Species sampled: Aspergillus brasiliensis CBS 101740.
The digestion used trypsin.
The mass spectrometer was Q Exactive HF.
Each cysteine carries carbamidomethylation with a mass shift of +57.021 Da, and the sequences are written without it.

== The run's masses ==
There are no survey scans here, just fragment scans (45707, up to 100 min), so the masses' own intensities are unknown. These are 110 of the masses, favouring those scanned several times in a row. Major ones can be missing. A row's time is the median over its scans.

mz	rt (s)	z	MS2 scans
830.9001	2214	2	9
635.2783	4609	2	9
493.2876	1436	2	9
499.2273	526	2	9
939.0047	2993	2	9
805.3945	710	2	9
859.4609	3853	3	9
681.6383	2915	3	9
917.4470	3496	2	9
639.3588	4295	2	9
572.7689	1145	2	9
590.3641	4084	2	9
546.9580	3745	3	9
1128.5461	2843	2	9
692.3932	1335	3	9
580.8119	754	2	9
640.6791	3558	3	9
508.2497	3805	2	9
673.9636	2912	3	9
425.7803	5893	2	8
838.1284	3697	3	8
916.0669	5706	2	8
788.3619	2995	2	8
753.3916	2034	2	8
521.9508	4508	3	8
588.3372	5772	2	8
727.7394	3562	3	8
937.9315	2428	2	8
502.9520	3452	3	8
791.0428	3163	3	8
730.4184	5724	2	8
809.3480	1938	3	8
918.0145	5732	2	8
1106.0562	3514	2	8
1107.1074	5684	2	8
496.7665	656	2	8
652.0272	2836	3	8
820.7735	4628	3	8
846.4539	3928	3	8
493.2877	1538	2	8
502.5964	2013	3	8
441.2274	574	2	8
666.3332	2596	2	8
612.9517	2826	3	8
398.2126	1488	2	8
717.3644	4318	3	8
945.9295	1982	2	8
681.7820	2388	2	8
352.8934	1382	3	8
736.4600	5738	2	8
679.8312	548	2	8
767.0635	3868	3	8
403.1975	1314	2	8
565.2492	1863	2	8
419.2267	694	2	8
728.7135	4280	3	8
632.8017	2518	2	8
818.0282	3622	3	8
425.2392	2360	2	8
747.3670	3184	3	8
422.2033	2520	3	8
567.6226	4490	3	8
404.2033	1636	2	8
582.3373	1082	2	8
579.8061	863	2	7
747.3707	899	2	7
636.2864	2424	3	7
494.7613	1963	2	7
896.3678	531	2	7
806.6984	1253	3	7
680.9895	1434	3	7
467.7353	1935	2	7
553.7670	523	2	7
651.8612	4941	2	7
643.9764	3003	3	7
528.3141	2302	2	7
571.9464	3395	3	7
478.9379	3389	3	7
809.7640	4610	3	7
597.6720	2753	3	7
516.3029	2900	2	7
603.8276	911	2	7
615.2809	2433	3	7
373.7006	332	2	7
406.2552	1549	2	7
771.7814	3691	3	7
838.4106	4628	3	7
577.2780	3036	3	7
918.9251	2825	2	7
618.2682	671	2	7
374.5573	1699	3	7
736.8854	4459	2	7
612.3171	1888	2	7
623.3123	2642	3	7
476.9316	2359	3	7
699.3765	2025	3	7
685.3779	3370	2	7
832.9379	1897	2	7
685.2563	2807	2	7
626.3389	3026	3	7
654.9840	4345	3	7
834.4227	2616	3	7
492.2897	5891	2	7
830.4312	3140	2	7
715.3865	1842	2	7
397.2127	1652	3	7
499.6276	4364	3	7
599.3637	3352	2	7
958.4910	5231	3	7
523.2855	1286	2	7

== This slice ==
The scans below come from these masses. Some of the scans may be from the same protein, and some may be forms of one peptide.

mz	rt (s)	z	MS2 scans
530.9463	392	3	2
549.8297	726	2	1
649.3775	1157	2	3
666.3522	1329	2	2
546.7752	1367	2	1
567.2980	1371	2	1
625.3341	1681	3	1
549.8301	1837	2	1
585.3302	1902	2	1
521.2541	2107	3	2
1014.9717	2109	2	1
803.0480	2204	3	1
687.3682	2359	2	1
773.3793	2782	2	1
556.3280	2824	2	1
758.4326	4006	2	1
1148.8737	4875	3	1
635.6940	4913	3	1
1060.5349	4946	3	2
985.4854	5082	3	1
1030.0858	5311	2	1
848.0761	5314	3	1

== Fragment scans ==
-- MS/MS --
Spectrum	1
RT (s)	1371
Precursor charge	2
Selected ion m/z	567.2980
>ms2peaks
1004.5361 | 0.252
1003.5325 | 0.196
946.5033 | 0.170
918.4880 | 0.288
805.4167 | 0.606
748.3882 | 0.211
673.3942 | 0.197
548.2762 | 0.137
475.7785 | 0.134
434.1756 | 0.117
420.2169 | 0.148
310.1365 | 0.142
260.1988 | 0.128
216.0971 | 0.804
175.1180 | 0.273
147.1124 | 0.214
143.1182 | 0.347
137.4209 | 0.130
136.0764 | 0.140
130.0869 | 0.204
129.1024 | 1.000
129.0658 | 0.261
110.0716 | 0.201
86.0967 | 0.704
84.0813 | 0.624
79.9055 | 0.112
Peaks accounted for:
L/I immonium: 86.10
y1: 175.12
b2: 216.10
y4: 420.22
y5: 548.28
y7: 748.39
y8: 805.42
y9: 918.49
Assignment: TNLGSLQTGSR
Confidence: 0.99
Also possible: none
Protein: Riboflavin synthase (ASPBRDRAFT_66730, A0A1L9UGE1)

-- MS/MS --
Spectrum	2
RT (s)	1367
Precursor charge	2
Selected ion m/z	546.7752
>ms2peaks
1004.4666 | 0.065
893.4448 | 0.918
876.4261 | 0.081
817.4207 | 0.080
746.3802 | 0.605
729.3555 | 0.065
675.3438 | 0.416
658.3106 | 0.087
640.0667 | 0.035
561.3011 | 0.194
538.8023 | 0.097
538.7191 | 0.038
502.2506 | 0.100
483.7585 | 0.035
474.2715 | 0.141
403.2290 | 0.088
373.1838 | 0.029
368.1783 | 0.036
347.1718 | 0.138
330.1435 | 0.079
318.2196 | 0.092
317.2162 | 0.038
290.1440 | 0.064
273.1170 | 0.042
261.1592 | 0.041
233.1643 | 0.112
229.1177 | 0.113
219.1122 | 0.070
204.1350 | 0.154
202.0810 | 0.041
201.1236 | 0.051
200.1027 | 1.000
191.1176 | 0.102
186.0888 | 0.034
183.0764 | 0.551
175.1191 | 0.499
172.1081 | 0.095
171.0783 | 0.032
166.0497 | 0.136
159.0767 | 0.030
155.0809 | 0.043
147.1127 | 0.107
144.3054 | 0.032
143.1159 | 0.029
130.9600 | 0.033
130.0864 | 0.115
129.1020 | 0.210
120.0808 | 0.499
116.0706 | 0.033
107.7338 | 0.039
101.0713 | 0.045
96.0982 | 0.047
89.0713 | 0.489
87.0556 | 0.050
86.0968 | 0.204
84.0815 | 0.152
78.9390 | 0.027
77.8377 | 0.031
Peaks accounted for:
L/I immonium: 86.10
N immonium: 87.06
Q immonium: 101.07
F immonium: 120.08
int(SA): 159.08
a2: 172.11
y1: 175.12
b2-NH3: 183.08
int(AN): 186.09
int(FA-CO): 191.12
b2: 200.10
int(ID-CO): 201.12
int(NS): 202.08
int(FA): 219.11
int(ID): 229.12
y2-NH3: 273.12
y2: 290.14
b3-NH3: 330.14
b3: 347.17
y3: 403.23
y4: 474.27
y9-H2O²⁺: 502.25
y5: 561.30
y6-NH3: 658.31
y6: 675.34
y7-NH3: 729.36
y7: 746.38
y8-NH3: 876.43
y8: 893.44
y9-NH3: 1004.47
Assignment: AQFANSAIDR
Confidence: 0.99
Also possible: none
Protein: Mannitol-1-phosphate 5-dehydrogenase (ASPBRDRAFT_117349, A0A1L9UX80)

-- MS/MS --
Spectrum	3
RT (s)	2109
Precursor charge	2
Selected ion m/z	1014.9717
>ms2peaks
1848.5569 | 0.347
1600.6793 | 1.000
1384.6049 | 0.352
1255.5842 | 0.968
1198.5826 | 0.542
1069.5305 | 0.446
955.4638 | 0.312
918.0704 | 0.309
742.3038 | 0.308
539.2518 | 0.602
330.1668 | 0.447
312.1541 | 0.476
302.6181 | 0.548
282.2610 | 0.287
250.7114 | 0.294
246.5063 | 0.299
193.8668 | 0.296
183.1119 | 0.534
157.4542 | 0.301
Peaks accounted for:
b2-H2O: 183.11
b3-H2O: 312.15
b3: 330.17
y4: 539.25
y9: 1069.53
y10: 1198.58
y11: 1255.58
y14: 1600.68
Assignment: VTEVSEEGENTTTISNYR
Confidence: 0.90
Also possible: none
Protein: Mannitol-1-phosphate 5-dehydrogenase (ASPBRDRAFT_117349, A0A1L9UX80)

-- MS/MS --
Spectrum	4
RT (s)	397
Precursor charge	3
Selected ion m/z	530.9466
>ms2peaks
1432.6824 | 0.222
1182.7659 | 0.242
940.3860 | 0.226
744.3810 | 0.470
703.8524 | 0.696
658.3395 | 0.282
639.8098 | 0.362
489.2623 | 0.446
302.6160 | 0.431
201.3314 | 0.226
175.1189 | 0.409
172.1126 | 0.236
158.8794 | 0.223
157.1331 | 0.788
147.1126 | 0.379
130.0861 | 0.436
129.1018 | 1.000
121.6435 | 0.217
Peaks accounted for:
y1-H2O: 129.10
y1-NH3: 130.09
y1: 147.11
a2: 157.13
y7²⁺: 489.26
y10²⁺: 639.81
b11²⁺: 658.34
y11²⁺: 703.85
Assignment: ALKDADRRPYEEK
Confidence: 0.90
Also possible: none
Protein: Non-histone chromosomal protein 6 (ASPBRDRAFT_38469, A0A1L9UWR8)

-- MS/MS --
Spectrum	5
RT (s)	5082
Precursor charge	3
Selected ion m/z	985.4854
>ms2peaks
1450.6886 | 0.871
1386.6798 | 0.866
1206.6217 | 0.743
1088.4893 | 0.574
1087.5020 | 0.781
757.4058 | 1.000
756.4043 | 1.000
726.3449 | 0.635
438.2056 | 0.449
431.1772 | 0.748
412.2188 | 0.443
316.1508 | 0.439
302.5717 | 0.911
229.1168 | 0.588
Peaks accounted for:
b2: 229.12
b3: 316.15
int(PSGGL): 412.22
b4: 431.18
y10: 1206.62
y12: 1450.69
Assignment: DLSDIAPSGGLFTQTPM[Oxidation]ANSELFEQIR picked at isotope +1
Confidence: 0.55
Also possible: none
Protein: FAD/NAD(P)-binding domain-containing protein (ASPBRDRAFT_122078, A0A1L9UNU0), if the peptide is right

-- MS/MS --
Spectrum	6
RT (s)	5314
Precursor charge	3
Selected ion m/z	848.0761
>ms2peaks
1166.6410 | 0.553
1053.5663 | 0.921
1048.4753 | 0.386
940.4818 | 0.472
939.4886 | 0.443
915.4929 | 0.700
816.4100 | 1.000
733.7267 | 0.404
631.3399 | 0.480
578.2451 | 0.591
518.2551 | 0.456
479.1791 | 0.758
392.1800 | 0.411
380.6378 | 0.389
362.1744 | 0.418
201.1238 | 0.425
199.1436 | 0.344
Peaks accounted for:
int(VV): 199.14
int(YEV): 392.18
b4: 479.18
y4: 518.26
b5: 578.25
y5: 631.34
y7: 816.41
y8: 915.49
Assignment: ADYEVVFVDVM[Oxidation]DNIVNALQENK picked at isotope +1
Confidence: 0.75
Also possible: ADYEVVFVDVM[Oxidation]DN[Deamidated]IVNALQENK, probability 0.15
Deamidation and a 13C precursor both add about 1 Da.
Protein: Mannitol-1-phosphate 5-dehydrogenase (ASPBRDRAFT_117349, A0A1L9UX80)

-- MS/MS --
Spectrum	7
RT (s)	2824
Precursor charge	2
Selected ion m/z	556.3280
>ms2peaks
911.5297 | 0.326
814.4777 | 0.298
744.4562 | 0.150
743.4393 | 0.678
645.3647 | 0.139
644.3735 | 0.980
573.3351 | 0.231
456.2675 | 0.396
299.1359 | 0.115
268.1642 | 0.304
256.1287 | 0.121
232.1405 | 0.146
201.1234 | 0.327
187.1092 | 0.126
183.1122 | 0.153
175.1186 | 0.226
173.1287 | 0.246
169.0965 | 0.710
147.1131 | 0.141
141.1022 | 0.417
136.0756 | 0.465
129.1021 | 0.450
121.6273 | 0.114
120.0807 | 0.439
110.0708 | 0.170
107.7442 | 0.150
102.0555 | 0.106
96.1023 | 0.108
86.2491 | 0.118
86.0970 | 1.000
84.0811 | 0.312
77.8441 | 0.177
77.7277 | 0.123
Peaks accounted for:
L/I immonium: 86.10
E immonium: 102.06
int(PA-CO): 141.10
int(PA): 169.10
a2: 173.13
y1: 175.12
b2-H2O: 183.11
b2: 201.12
y2: 232.14
int(SPA): 256.13
int(PAV): 268.16
y9²⁺: 456.27
y5: 573.34
y6: 644.37
y7: 743.44
y8: 814.48
y9: 911.53
Assignment: ISPAVAEVIGR
Confidence: 0.99
Also possible: none
Protein: FAD-binding PCMH-type domain-containing protein (ASPBRDRAFT_72631, A0A1L9URC6)

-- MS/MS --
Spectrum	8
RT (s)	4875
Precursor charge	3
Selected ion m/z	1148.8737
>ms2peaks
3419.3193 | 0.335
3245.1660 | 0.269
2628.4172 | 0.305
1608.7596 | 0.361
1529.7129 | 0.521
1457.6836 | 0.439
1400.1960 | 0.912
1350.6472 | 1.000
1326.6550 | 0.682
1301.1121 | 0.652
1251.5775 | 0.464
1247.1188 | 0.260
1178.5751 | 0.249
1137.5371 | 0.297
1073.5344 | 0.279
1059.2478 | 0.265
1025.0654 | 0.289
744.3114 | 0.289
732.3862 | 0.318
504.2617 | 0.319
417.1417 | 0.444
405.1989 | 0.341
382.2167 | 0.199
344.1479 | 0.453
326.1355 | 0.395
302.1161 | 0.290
Peaks accounted for:
b3-H2O: 326.14
b3: 344.15
y3: 405.20
y4: 504.26
y6: 732.39
b6: 744.31
y18²⁺: 1137.54
y20²⁺: 1251.58
y21²⁺: 1301.11
y22²⁺: 1350.65
y23²⁺: 1400.20
y24²⁺: 1457.68
y13: 1529.71
Assignment: EVDWDVVVDLYFYRDPEAEENKEVVEEK picked at isotope +1
Confidence: 0.90
Also possible: none
Protein: Small ribosomal subunit protein uS2 (RPS0, A0A1L9UW38)

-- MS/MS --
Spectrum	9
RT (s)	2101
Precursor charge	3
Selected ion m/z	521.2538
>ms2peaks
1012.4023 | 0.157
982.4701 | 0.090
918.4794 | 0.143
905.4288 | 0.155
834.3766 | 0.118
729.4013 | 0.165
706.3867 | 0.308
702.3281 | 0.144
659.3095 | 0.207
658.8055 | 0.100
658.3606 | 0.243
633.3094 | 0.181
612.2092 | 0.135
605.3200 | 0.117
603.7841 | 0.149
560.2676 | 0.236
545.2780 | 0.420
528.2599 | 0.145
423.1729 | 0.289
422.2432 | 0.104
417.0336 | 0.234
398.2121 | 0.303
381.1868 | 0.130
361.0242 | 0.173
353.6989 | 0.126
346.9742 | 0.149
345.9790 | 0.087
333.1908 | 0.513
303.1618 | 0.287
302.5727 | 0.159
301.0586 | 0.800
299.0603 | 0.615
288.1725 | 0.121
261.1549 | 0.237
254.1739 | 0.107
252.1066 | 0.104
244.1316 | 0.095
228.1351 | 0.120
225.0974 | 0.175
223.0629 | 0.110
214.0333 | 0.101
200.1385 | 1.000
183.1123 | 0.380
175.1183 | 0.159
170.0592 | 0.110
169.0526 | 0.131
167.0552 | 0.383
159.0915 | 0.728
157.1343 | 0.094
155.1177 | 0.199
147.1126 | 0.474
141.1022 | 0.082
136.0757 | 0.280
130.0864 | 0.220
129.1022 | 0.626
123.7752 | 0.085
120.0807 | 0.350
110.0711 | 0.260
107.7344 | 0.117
Peaks accounted for:
H immonium: 110.07
y1-H2O: 129.10
y1-NH3: 130.09
Y immonium: 136.08
y1: 147.11
W immonium: 159.09
a2: 200.14
b2: 228.14
y2: 333.19
y5²⁺: 353.70
y8²⁺: 560.27
y9²⁺: 603.78
y10-H2O²⁺: 658.81
y5: 706.39
y7: 982.47
Assignment: NLQSHM[Oxidation]EPYLWK
Confidence: 0.99
Also possible: none
Protein: Small ribosomal subunit protein uS2 (RPS0, A0A1L9UW38)

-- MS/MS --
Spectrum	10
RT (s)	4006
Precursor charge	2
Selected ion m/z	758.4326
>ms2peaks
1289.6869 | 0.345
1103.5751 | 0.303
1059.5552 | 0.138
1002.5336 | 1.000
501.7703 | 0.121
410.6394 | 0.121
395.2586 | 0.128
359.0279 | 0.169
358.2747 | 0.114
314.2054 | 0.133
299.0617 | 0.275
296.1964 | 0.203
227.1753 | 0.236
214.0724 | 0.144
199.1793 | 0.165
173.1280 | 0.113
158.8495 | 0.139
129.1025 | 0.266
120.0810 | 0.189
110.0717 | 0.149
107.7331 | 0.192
Peaks accounted for:
F immonium: 120.08
a2: 199.18
b2: 227.18
b3-H2O: 296.20
b3: 314.21
b4-H2O: 395.26
y9²⁺: 501.77
y9: 1002.53
y10: 1103.58
y12: 1289.69
Assignment: ILSVTPEGNALVFR
Confidence: 0.90
Also possible: none
Protein: Riboflavin synthase (ASPBRDRAFT_66730, A0A1L9UGE1)

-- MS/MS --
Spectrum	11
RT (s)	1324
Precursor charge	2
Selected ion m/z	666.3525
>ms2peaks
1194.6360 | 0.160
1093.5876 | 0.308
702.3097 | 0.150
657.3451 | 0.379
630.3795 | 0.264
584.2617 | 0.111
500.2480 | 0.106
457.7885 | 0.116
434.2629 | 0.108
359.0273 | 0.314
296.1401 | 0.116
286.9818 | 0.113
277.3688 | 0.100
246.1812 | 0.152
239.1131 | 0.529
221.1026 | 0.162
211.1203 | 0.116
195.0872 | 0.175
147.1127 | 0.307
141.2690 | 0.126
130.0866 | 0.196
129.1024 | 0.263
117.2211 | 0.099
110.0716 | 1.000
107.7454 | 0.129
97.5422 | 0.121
Peaks accounted for:
H immonium: 110.07
y1-H2O: 129.10
y1-NH3: 130.09
y1: 147.11
a2: 211.12
b2-H2O: 221.10
b2: 239.11
y2: 246.18
y4: 434.26
b9²⁺: 500.25
y6: 630.38
prec-H2O²⁺: 657.35
y10: 1093.59
y11: 1194.64
Assignment: HTTFNTPVTSVK
Confidence: 0.99
Also possible: none
Protein: FAD/NAD(P)-binding domain-containing protein (ASPBRDRAFT_122078, A0A1L9UNU0)

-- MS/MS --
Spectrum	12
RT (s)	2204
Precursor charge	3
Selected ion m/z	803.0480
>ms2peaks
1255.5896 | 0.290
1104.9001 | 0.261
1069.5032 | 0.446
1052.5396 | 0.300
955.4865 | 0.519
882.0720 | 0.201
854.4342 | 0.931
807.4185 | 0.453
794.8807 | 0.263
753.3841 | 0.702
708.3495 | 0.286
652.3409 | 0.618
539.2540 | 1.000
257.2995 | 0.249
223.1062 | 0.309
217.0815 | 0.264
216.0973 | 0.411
Compared with scan 3, the neutral mass is about 378.19 Da heavier. The peaks in common include that scan's y4 and y11. Moved by the same mass: that scan's b3 to 708.35 (b6 here).
Peaks accounted for:
int(NT): 216.10
int(SE): 217.08
a2: 223.11
y4: 539.25
y5: 652.34
b6: 708.35
y6: 753.38
b7: 807.42
y7: 854.43
y8: 955.49
y11: 1255.59
Assignment: SYKVTEVSEEGENTTTISNYR
Confidence: 0.90
Also possible: none
Protein: Mannitol-1-phosphate 5-dehydrogenase (ASPBRDRAFT_117349, A0A1L9UX80)

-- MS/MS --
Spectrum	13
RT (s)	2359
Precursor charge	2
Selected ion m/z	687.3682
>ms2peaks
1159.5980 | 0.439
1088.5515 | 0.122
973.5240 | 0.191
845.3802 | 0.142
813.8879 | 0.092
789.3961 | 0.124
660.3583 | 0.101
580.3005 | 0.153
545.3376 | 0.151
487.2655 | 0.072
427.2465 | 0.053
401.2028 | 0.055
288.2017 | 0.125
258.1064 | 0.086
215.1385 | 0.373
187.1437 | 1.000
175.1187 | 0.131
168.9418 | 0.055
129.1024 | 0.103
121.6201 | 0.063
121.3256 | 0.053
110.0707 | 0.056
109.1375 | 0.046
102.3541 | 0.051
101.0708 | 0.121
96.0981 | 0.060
Peaks accounted for:
y1: 175.12
a2: 187.14
b2: 215.14
int(ADA): 258.11
y2: 288.20
b4: 401.20
y8²⁺: 487.27
y4: 545.34
y10²⁺: 580.30
y5: 660.36
y6: 789.40
y8: 973.52
y9: 1088.55
y10: 1159.60
Assignment: TIADALEDKEIR
Confidence: 0.99
Also possible: none
Protein: Mannitol-1-phosphate 5-dehydrogenase (ASPBRDRAFT_117349, A0A1L9UX80)

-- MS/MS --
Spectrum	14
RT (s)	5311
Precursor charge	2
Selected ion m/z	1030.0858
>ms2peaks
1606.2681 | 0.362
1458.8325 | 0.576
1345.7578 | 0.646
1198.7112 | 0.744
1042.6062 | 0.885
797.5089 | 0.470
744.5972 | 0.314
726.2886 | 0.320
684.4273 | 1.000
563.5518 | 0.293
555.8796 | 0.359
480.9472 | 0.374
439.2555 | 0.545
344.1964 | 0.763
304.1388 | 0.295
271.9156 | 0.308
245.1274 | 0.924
Peaks accounted for:
int(PF): 245.13
int(PFV): 344.20
int(PLEV): 439.26
y6: 684.43
y7: 797.51
y10: 1042.61
y12: 1198.71
y13: 1345.76
y14: 1458.83
Assignment: WAPFVLFGVGSTLPLEVVK
Confidence: 0.90
Also possible: none
Protein: FAD/NAD(P)-binding domain-containing protein (ASPBRDRAFT_122078, A0A1L9UNU0)

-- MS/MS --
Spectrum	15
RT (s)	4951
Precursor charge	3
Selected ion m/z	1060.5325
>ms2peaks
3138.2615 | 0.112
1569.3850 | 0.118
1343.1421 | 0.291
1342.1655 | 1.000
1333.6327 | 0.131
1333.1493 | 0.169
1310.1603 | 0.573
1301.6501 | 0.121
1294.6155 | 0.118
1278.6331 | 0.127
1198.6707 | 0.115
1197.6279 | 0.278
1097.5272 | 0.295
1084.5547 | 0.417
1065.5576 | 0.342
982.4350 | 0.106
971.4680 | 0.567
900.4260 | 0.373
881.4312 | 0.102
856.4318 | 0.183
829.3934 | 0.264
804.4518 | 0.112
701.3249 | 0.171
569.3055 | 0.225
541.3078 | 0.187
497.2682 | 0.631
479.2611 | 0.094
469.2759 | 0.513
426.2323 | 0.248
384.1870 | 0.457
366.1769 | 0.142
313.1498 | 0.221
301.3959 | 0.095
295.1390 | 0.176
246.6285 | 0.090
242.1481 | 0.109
Peaks accounted for:
int(QL): 242.15
int(PSQ-H2O): 295.14
int(PSQ): 313.15
b4-H2O: 366.18
b4: 384.19
int(PSQL): 426.23
a5: 469.28
b5-H2O: 479.26
b5: 497.27
y5: 541.31
int(PPIFN): 569.31
y6: 701.32
b8: 804.45
y7: 829.39
y8: 900.43
y9: 971.47
b10: 1065.56
y10: 1084.55
y11: 1197.63
y24-CH4SO²⁺: 1310.16
y24-H2O²⁺: 1333.15
y24-NH3²⁺: 1333.63
y24²⁺: 1342.17
Assignment: APSQLPPIFNPTSQDIEM[Oxidation]LLAAQCHLGSK
Confidence: 0.90
Also possible: none
Protein: Small ribosomal subunit protein uS2 (RPS0, A0A1L9UW38)

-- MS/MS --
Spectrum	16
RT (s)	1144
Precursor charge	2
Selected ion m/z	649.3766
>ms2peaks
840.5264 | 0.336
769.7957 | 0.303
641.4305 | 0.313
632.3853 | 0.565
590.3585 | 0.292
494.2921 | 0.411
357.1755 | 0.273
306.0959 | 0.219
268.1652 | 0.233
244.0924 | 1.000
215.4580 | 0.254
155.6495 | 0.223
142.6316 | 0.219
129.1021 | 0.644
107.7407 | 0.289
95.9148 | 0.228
Peaks accounted for:
y1-H2O: 129.10
b2: 244.09
int(PVA): 268.17
b3: 357.18
y6: 641.43
y8: 840.53
Assignment: DQLTAQPVAVKK
Confidence: 0.90
Also possible: none
Protein: Mitogen-activated protein kinase (ASPBRDRAFT_122582, A0A1L9UPF0)

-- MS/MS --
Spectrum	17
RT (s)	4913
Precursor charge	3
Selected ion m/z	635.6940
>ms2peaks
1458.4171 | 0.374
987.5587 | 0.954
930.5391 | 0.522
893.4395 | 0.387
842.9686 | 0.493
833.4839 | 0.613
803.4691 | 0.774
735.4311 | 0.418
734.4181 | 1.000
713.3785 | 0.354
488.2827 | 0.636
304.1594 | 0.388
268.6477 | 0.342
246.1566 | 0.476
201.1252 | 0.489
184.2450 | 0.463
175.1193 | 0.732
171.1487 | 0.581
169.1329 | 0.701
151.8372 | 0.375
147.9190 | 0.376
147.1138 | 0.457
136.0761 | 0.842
Peaks accounted for:
Y immonium: 136.08
a2: 171.15
y1: 175.12
int(SL): 201.13
y4: 488.28
y6: 734.42
y7: 833.48
y8: 930.54
y9: 987.56
Assignment: VVGVAYQSLGPVFVEALR picked at isotope +1
Confidence: 0.90
Also possible: none
Protein: Glycosyl transferase family 3 domain-containing protein (ASPBRDRAFT_193474, A0A1L9UT23)

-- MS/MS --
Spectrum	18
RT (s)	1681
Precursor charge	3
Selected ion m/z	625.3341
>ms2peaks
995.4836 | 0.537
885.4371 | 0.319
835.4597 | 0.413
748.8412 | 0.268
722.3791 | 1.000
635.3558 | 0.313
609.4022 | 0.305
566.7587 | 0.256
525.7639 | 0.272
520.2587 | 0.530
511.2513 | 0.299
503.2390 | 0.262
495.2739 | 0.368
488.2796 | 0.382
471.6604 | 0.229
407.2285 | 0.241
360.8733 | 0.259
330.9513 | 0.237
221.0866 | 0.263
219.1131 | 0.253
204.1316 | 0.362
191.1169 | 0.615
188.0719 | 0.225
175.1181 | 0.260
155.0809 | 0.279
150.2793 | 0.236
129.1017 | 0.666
Peaks accounted for:
y1-H2O: 129.10
int(PG): 155.08
y2: 204.13
y5: 488.28
y10²⁺: 495.27
b9-H2O²⁺: 511.25
b9²⁺: 520.26
y7: 722.38
y8: 835.46
b7: 885.44
Assignment: EKVREENPGISFGQVGK
Confidence: 0.90
Also possible: none
Protein: Non-histone chromosomal protein 6 (ASPBRDRAFT_38469, A0A1L9UWR8)

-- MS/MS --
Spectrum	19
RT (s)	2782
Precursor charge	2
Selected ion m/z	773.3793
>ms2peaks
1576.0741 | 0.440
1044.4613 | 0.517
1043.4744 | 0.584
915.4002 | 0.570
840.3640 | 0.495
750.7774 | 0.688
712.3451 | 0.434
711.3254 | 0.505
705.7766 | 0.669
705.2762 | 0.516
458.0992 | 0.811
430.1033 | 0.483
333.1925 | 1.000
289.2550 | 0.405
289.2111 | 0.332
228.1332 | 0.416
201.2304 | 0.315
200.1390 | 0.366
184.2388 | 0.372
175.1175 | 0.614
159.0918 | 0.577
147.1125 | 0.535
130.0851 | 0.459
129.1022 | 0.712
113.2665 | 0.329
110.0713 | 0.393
Relative to scan 9, the neutral mass is about 16.00 Da lighter. Recurring here: scan 9's b2, y1 and y2.
Peaks accounted for:
H immonium: 110.07
y1-H2O: 129.10
y1-NH3: 130.09
y1: 147.11
W immonium: 159.09
a2: 200.14
b2: 228.13
y2: 333.19
b6: 711.33
b7: 840.36
Assignment: NLQSHMEPYLWK
Confidence: 0.90
Also possible: none
Protein: Small ribosomal subunit protein uS2 (RPS0, A0A1L9UW38)

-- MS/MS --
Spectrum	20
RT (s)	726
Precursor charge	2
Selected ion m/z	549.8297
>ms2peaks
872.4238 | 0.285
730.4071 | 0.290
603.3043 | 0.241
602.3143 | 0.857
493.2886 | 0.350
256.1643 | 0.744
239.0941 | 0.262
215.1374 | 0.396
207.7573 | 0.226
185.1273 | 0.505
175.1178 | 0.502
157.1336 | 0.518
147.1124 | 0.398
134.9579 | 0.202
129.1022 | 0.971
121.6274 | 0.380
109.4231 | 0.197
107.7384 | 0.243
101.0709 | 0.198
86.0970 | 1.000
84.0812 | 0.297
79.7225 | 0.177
Peaks accounted for:
K-NH3 immonium: 84.08
L/I immonium: 86.10
y1-H2O: 129.10
y1: 147.11
a2: 157.13
b2: 185.13
b3: 256.16
y10²⁺: 493.29
y6: 602.31
y7: 730.41
Assignment: LAALKPGETAK
Confidence: 0.99
Also possible: none
Protein: FAD-binding PCMH-type domain-containing protein (ASPBRDRAFT_72631, A0A1L9URC6)

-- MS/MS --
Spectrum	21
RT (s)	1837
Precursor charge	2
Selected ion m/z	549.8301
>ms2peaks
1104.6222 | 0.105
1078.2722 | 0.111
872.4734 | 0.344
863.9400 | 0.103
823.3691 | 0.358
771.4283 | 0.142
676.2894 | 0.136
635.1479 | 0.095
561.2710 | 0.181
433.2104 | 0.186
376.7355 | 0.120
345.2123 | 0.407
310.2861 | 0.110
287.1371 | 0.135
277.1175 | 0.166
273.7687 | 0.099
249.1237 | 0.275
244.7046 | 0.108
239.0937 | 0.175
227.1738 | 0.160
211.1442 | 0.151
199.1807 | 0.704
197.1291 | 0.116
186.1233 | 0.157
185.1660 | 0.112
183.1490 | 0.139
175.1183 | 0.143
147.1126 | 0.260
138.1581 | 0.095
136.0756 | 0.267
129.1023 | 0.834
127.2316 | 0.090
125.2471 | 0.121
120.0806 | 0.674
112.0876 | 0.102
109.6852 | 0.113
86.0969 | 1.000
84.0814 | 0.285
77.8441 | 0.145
Peaks accounted for:
K-NH3 immonium: 84.08
L/I immonium: 86.10
y1-H2O: 129.10
y1: 147.11
a2: 199.18
b2: 227.17
y3: 345.21
y7: 771.43
y8: 872.47
Assignment: LLTGQLQPTK
Confidence: 0.90
Also possible: none
Protein: ABC transporter domain-containing protein (ASPBRDRAFT_46311, A0A1L9UBG9)

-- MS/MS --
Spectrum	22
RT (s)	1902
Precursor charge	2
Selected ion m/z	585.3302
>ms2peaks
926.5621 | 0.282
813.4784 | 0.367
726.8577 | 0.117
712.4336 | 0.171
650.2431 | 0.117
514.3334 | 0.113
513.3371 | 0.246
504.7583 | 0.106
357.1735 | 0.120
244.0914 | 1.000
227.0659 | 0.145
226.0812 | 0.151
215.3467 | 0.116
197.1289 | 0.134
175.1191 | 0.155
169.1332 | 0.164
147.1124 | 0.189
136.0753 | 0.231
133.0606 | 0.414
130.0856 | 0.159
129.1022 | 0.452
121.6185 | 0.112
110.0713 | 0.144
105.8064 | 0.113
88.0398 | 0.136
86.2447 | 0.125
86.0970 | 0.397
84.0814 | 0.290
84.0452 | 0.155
Relative to scan 16, the neutral mass is about 128.09 Da lighter. Recurring here: scan 16's b2 and b3. Moved by the same mass: scan 16's y6 to 513.34 (y5 here), y8 to 712.43 (y7 here).
Peaks accounted for:
Q-NH3 immonium: 84.05
K-NH3 immonium: 84.08
L/I immonium: 86.10
a1: 88.04
y1-H2O: 129.10
y1-NH3: 130.09
y1: 147.11
int(PV-CO): 169.13
int(PV): 197.13
b2-H2O: 226.08
b2-NH3: 227.07
b2: 244.09
b3: 357.17
y5: 513.34
y7: 712.43
y8: 813.48
y9: 926.56
Assignment: DQLTAQPVAVK
Confidence: 0.99
Also possible: none
Protein: Mitogen-activated protein kinase (ASPBRDRAFT_122582, A0A1L9UPF0)

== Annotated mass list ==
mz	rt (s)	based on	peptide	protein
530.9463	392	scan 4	ALKDADRRPYEEK	Non-histone chromosomal protein 6 (A0A1L9UWR8)
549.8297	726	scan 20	LAALKPGETAK	FAD-binding PCMH-type domain-containing protein (A0A1L9URC6)
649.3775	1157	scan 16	DQLTAQPVAVKK	Mitogen-activated protein kinase (A0A1L9UPF0)
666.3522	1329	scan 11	HTTFNTPVTSVK	FAD/NAD(P)-binding domain-containing protein (A0A1L9UNU0)
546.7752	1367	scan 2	AQFANSAIDR	Mannitol-1-phosphate 5-dehydrogenase (A0A1L9UX80)
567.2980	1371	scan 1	TNLGSLQTGSR	Riboflavin synthase (A0A1L9UGE1)
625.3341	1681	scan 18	EKVREENPGISFGQVGK	Non-histone chromosomal protein 6 (A0A1L9UWR8)
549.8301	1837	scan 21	LLTGQLQPTK	ABC transporter domain-containing protein (A0A1L9UBG9)
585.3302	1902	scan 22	DQLTAQPVAVK	Mitogen-activated protein kinase (A0A1L9UPF0)
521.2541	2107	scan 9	NLQSHM[Oxidation]EPYLWK	RPS0
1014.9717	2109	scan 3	VTEVSEEGENTTTISNYR	Mannitol-1-phosphate 5-dehydrogenase (A0A1L9UX80)
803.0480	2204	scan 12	SYKVTEVSEEGENTTTISNYR	Mannitol-1-phosphate 5-dehydrogenase (A0A1L9UX80)
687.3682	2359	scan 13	TIADALEDKEIR	Mannitol-1-phosphate 5-dehydrogenase (A0A1L9UX80)
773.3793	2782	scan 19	NLQSHMEPYLWK	RPS0
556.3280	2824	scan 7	ISPAVAEVIGR	FAD-binding PCMH-type domain-containing protein (A0A1L9URC6)
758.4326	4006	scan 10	ILSVTPEGNALVFR	Riboflavin synthase (A0A1L9UGE1)
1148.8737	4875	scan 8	EVDWDVVVDLYFYRDPEAEENKEVVEEK picked at isotope +1	RPS0
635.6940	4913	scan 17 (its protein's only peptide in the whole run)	VVGVAYQSLGPVFVEALR picked at isotope +1	Glycosyl transferase family 3 domain-containing protein (A0A1L9UT23) (rests on one peptide)
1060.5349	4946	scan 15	APSQLPPIFNPTSQDIEM[Oxidation]LLAAQCHLGSK	RPS0
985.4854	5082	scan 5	DLSDIAPSGGLFTQTPM[Oxidation]ANSELFEQIR picked at isotope +1 (uncertain)	FAD/NAD(P)-binding domain-containing protein (A0A1L9UNU0), if the peptide is right
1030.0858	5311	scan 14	WAPFVLFGVGSTLPLEVVK	FAD/NAD(P)-binding domain-containing protein (A0A1L9UNU0)
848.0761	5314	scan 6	ADYEVVFVDVM[Oxidation]DNIVNALQENK picked at isotope +1 (uncertain)	Mannitol-1-phosphate 5-dehydrogenase (A0A1L9UX80)

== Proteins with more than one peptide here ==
- Scans 1 and 10: 2 peptides of Riboflavin synthase (ASPBRDRAFT_66730, A0A1L9UGE1). These scans cover residues 77-87 and 115-128 of its 233 residues.
- Scans 2, 3, 6, 12 and 13: 5 peptides of Mannitol-1-phosphate 5-dehydrogenase (ASPBRDRAFT_117349, A0A1L9UX80). These scans cover residues 25-67, 152-161 and 235-246 of its 388 residues.
- Scans 4 and 18: 2 peptides of Non-histone chromosomal protein 6 (ASPBRDRAFT_38469, A0A1L9UWR8). These scans cover residues 41-57 and 65-77 of its 103 residues.
- Scans 7 and 20: 2 peptides of FAD-binding PCMH-type domain-containing protein (ASPBRDRAFT_72631, A0A1L9URC6). These scans cover residues 325-335 and 424-434 of its 465 residues.
- Scans 8, 9, 15 and 19: 3 peptides of Small ribosomal subunit protein uS2 (RPS0, A0A1L9UW38). These scans cover residues 2-42 and 195-222 of its 298 residues.
- Scans 11 and 14: 2 peptides of FAD/NAD(P)-binding domain-containing protein (ASPBRDRAFT_122078, A0A1L9UNU0). These scans cover residues 145-156 and 486-504 of its 517 residues. Scan 5 may belong here too.
- Scans 16 and 22: 2 peptides of Mitogen-activated protein kinase (ASPBRDRAFT_122582, A0A1L9UPF0). These scans cover residues 39-50 of its 365 residues.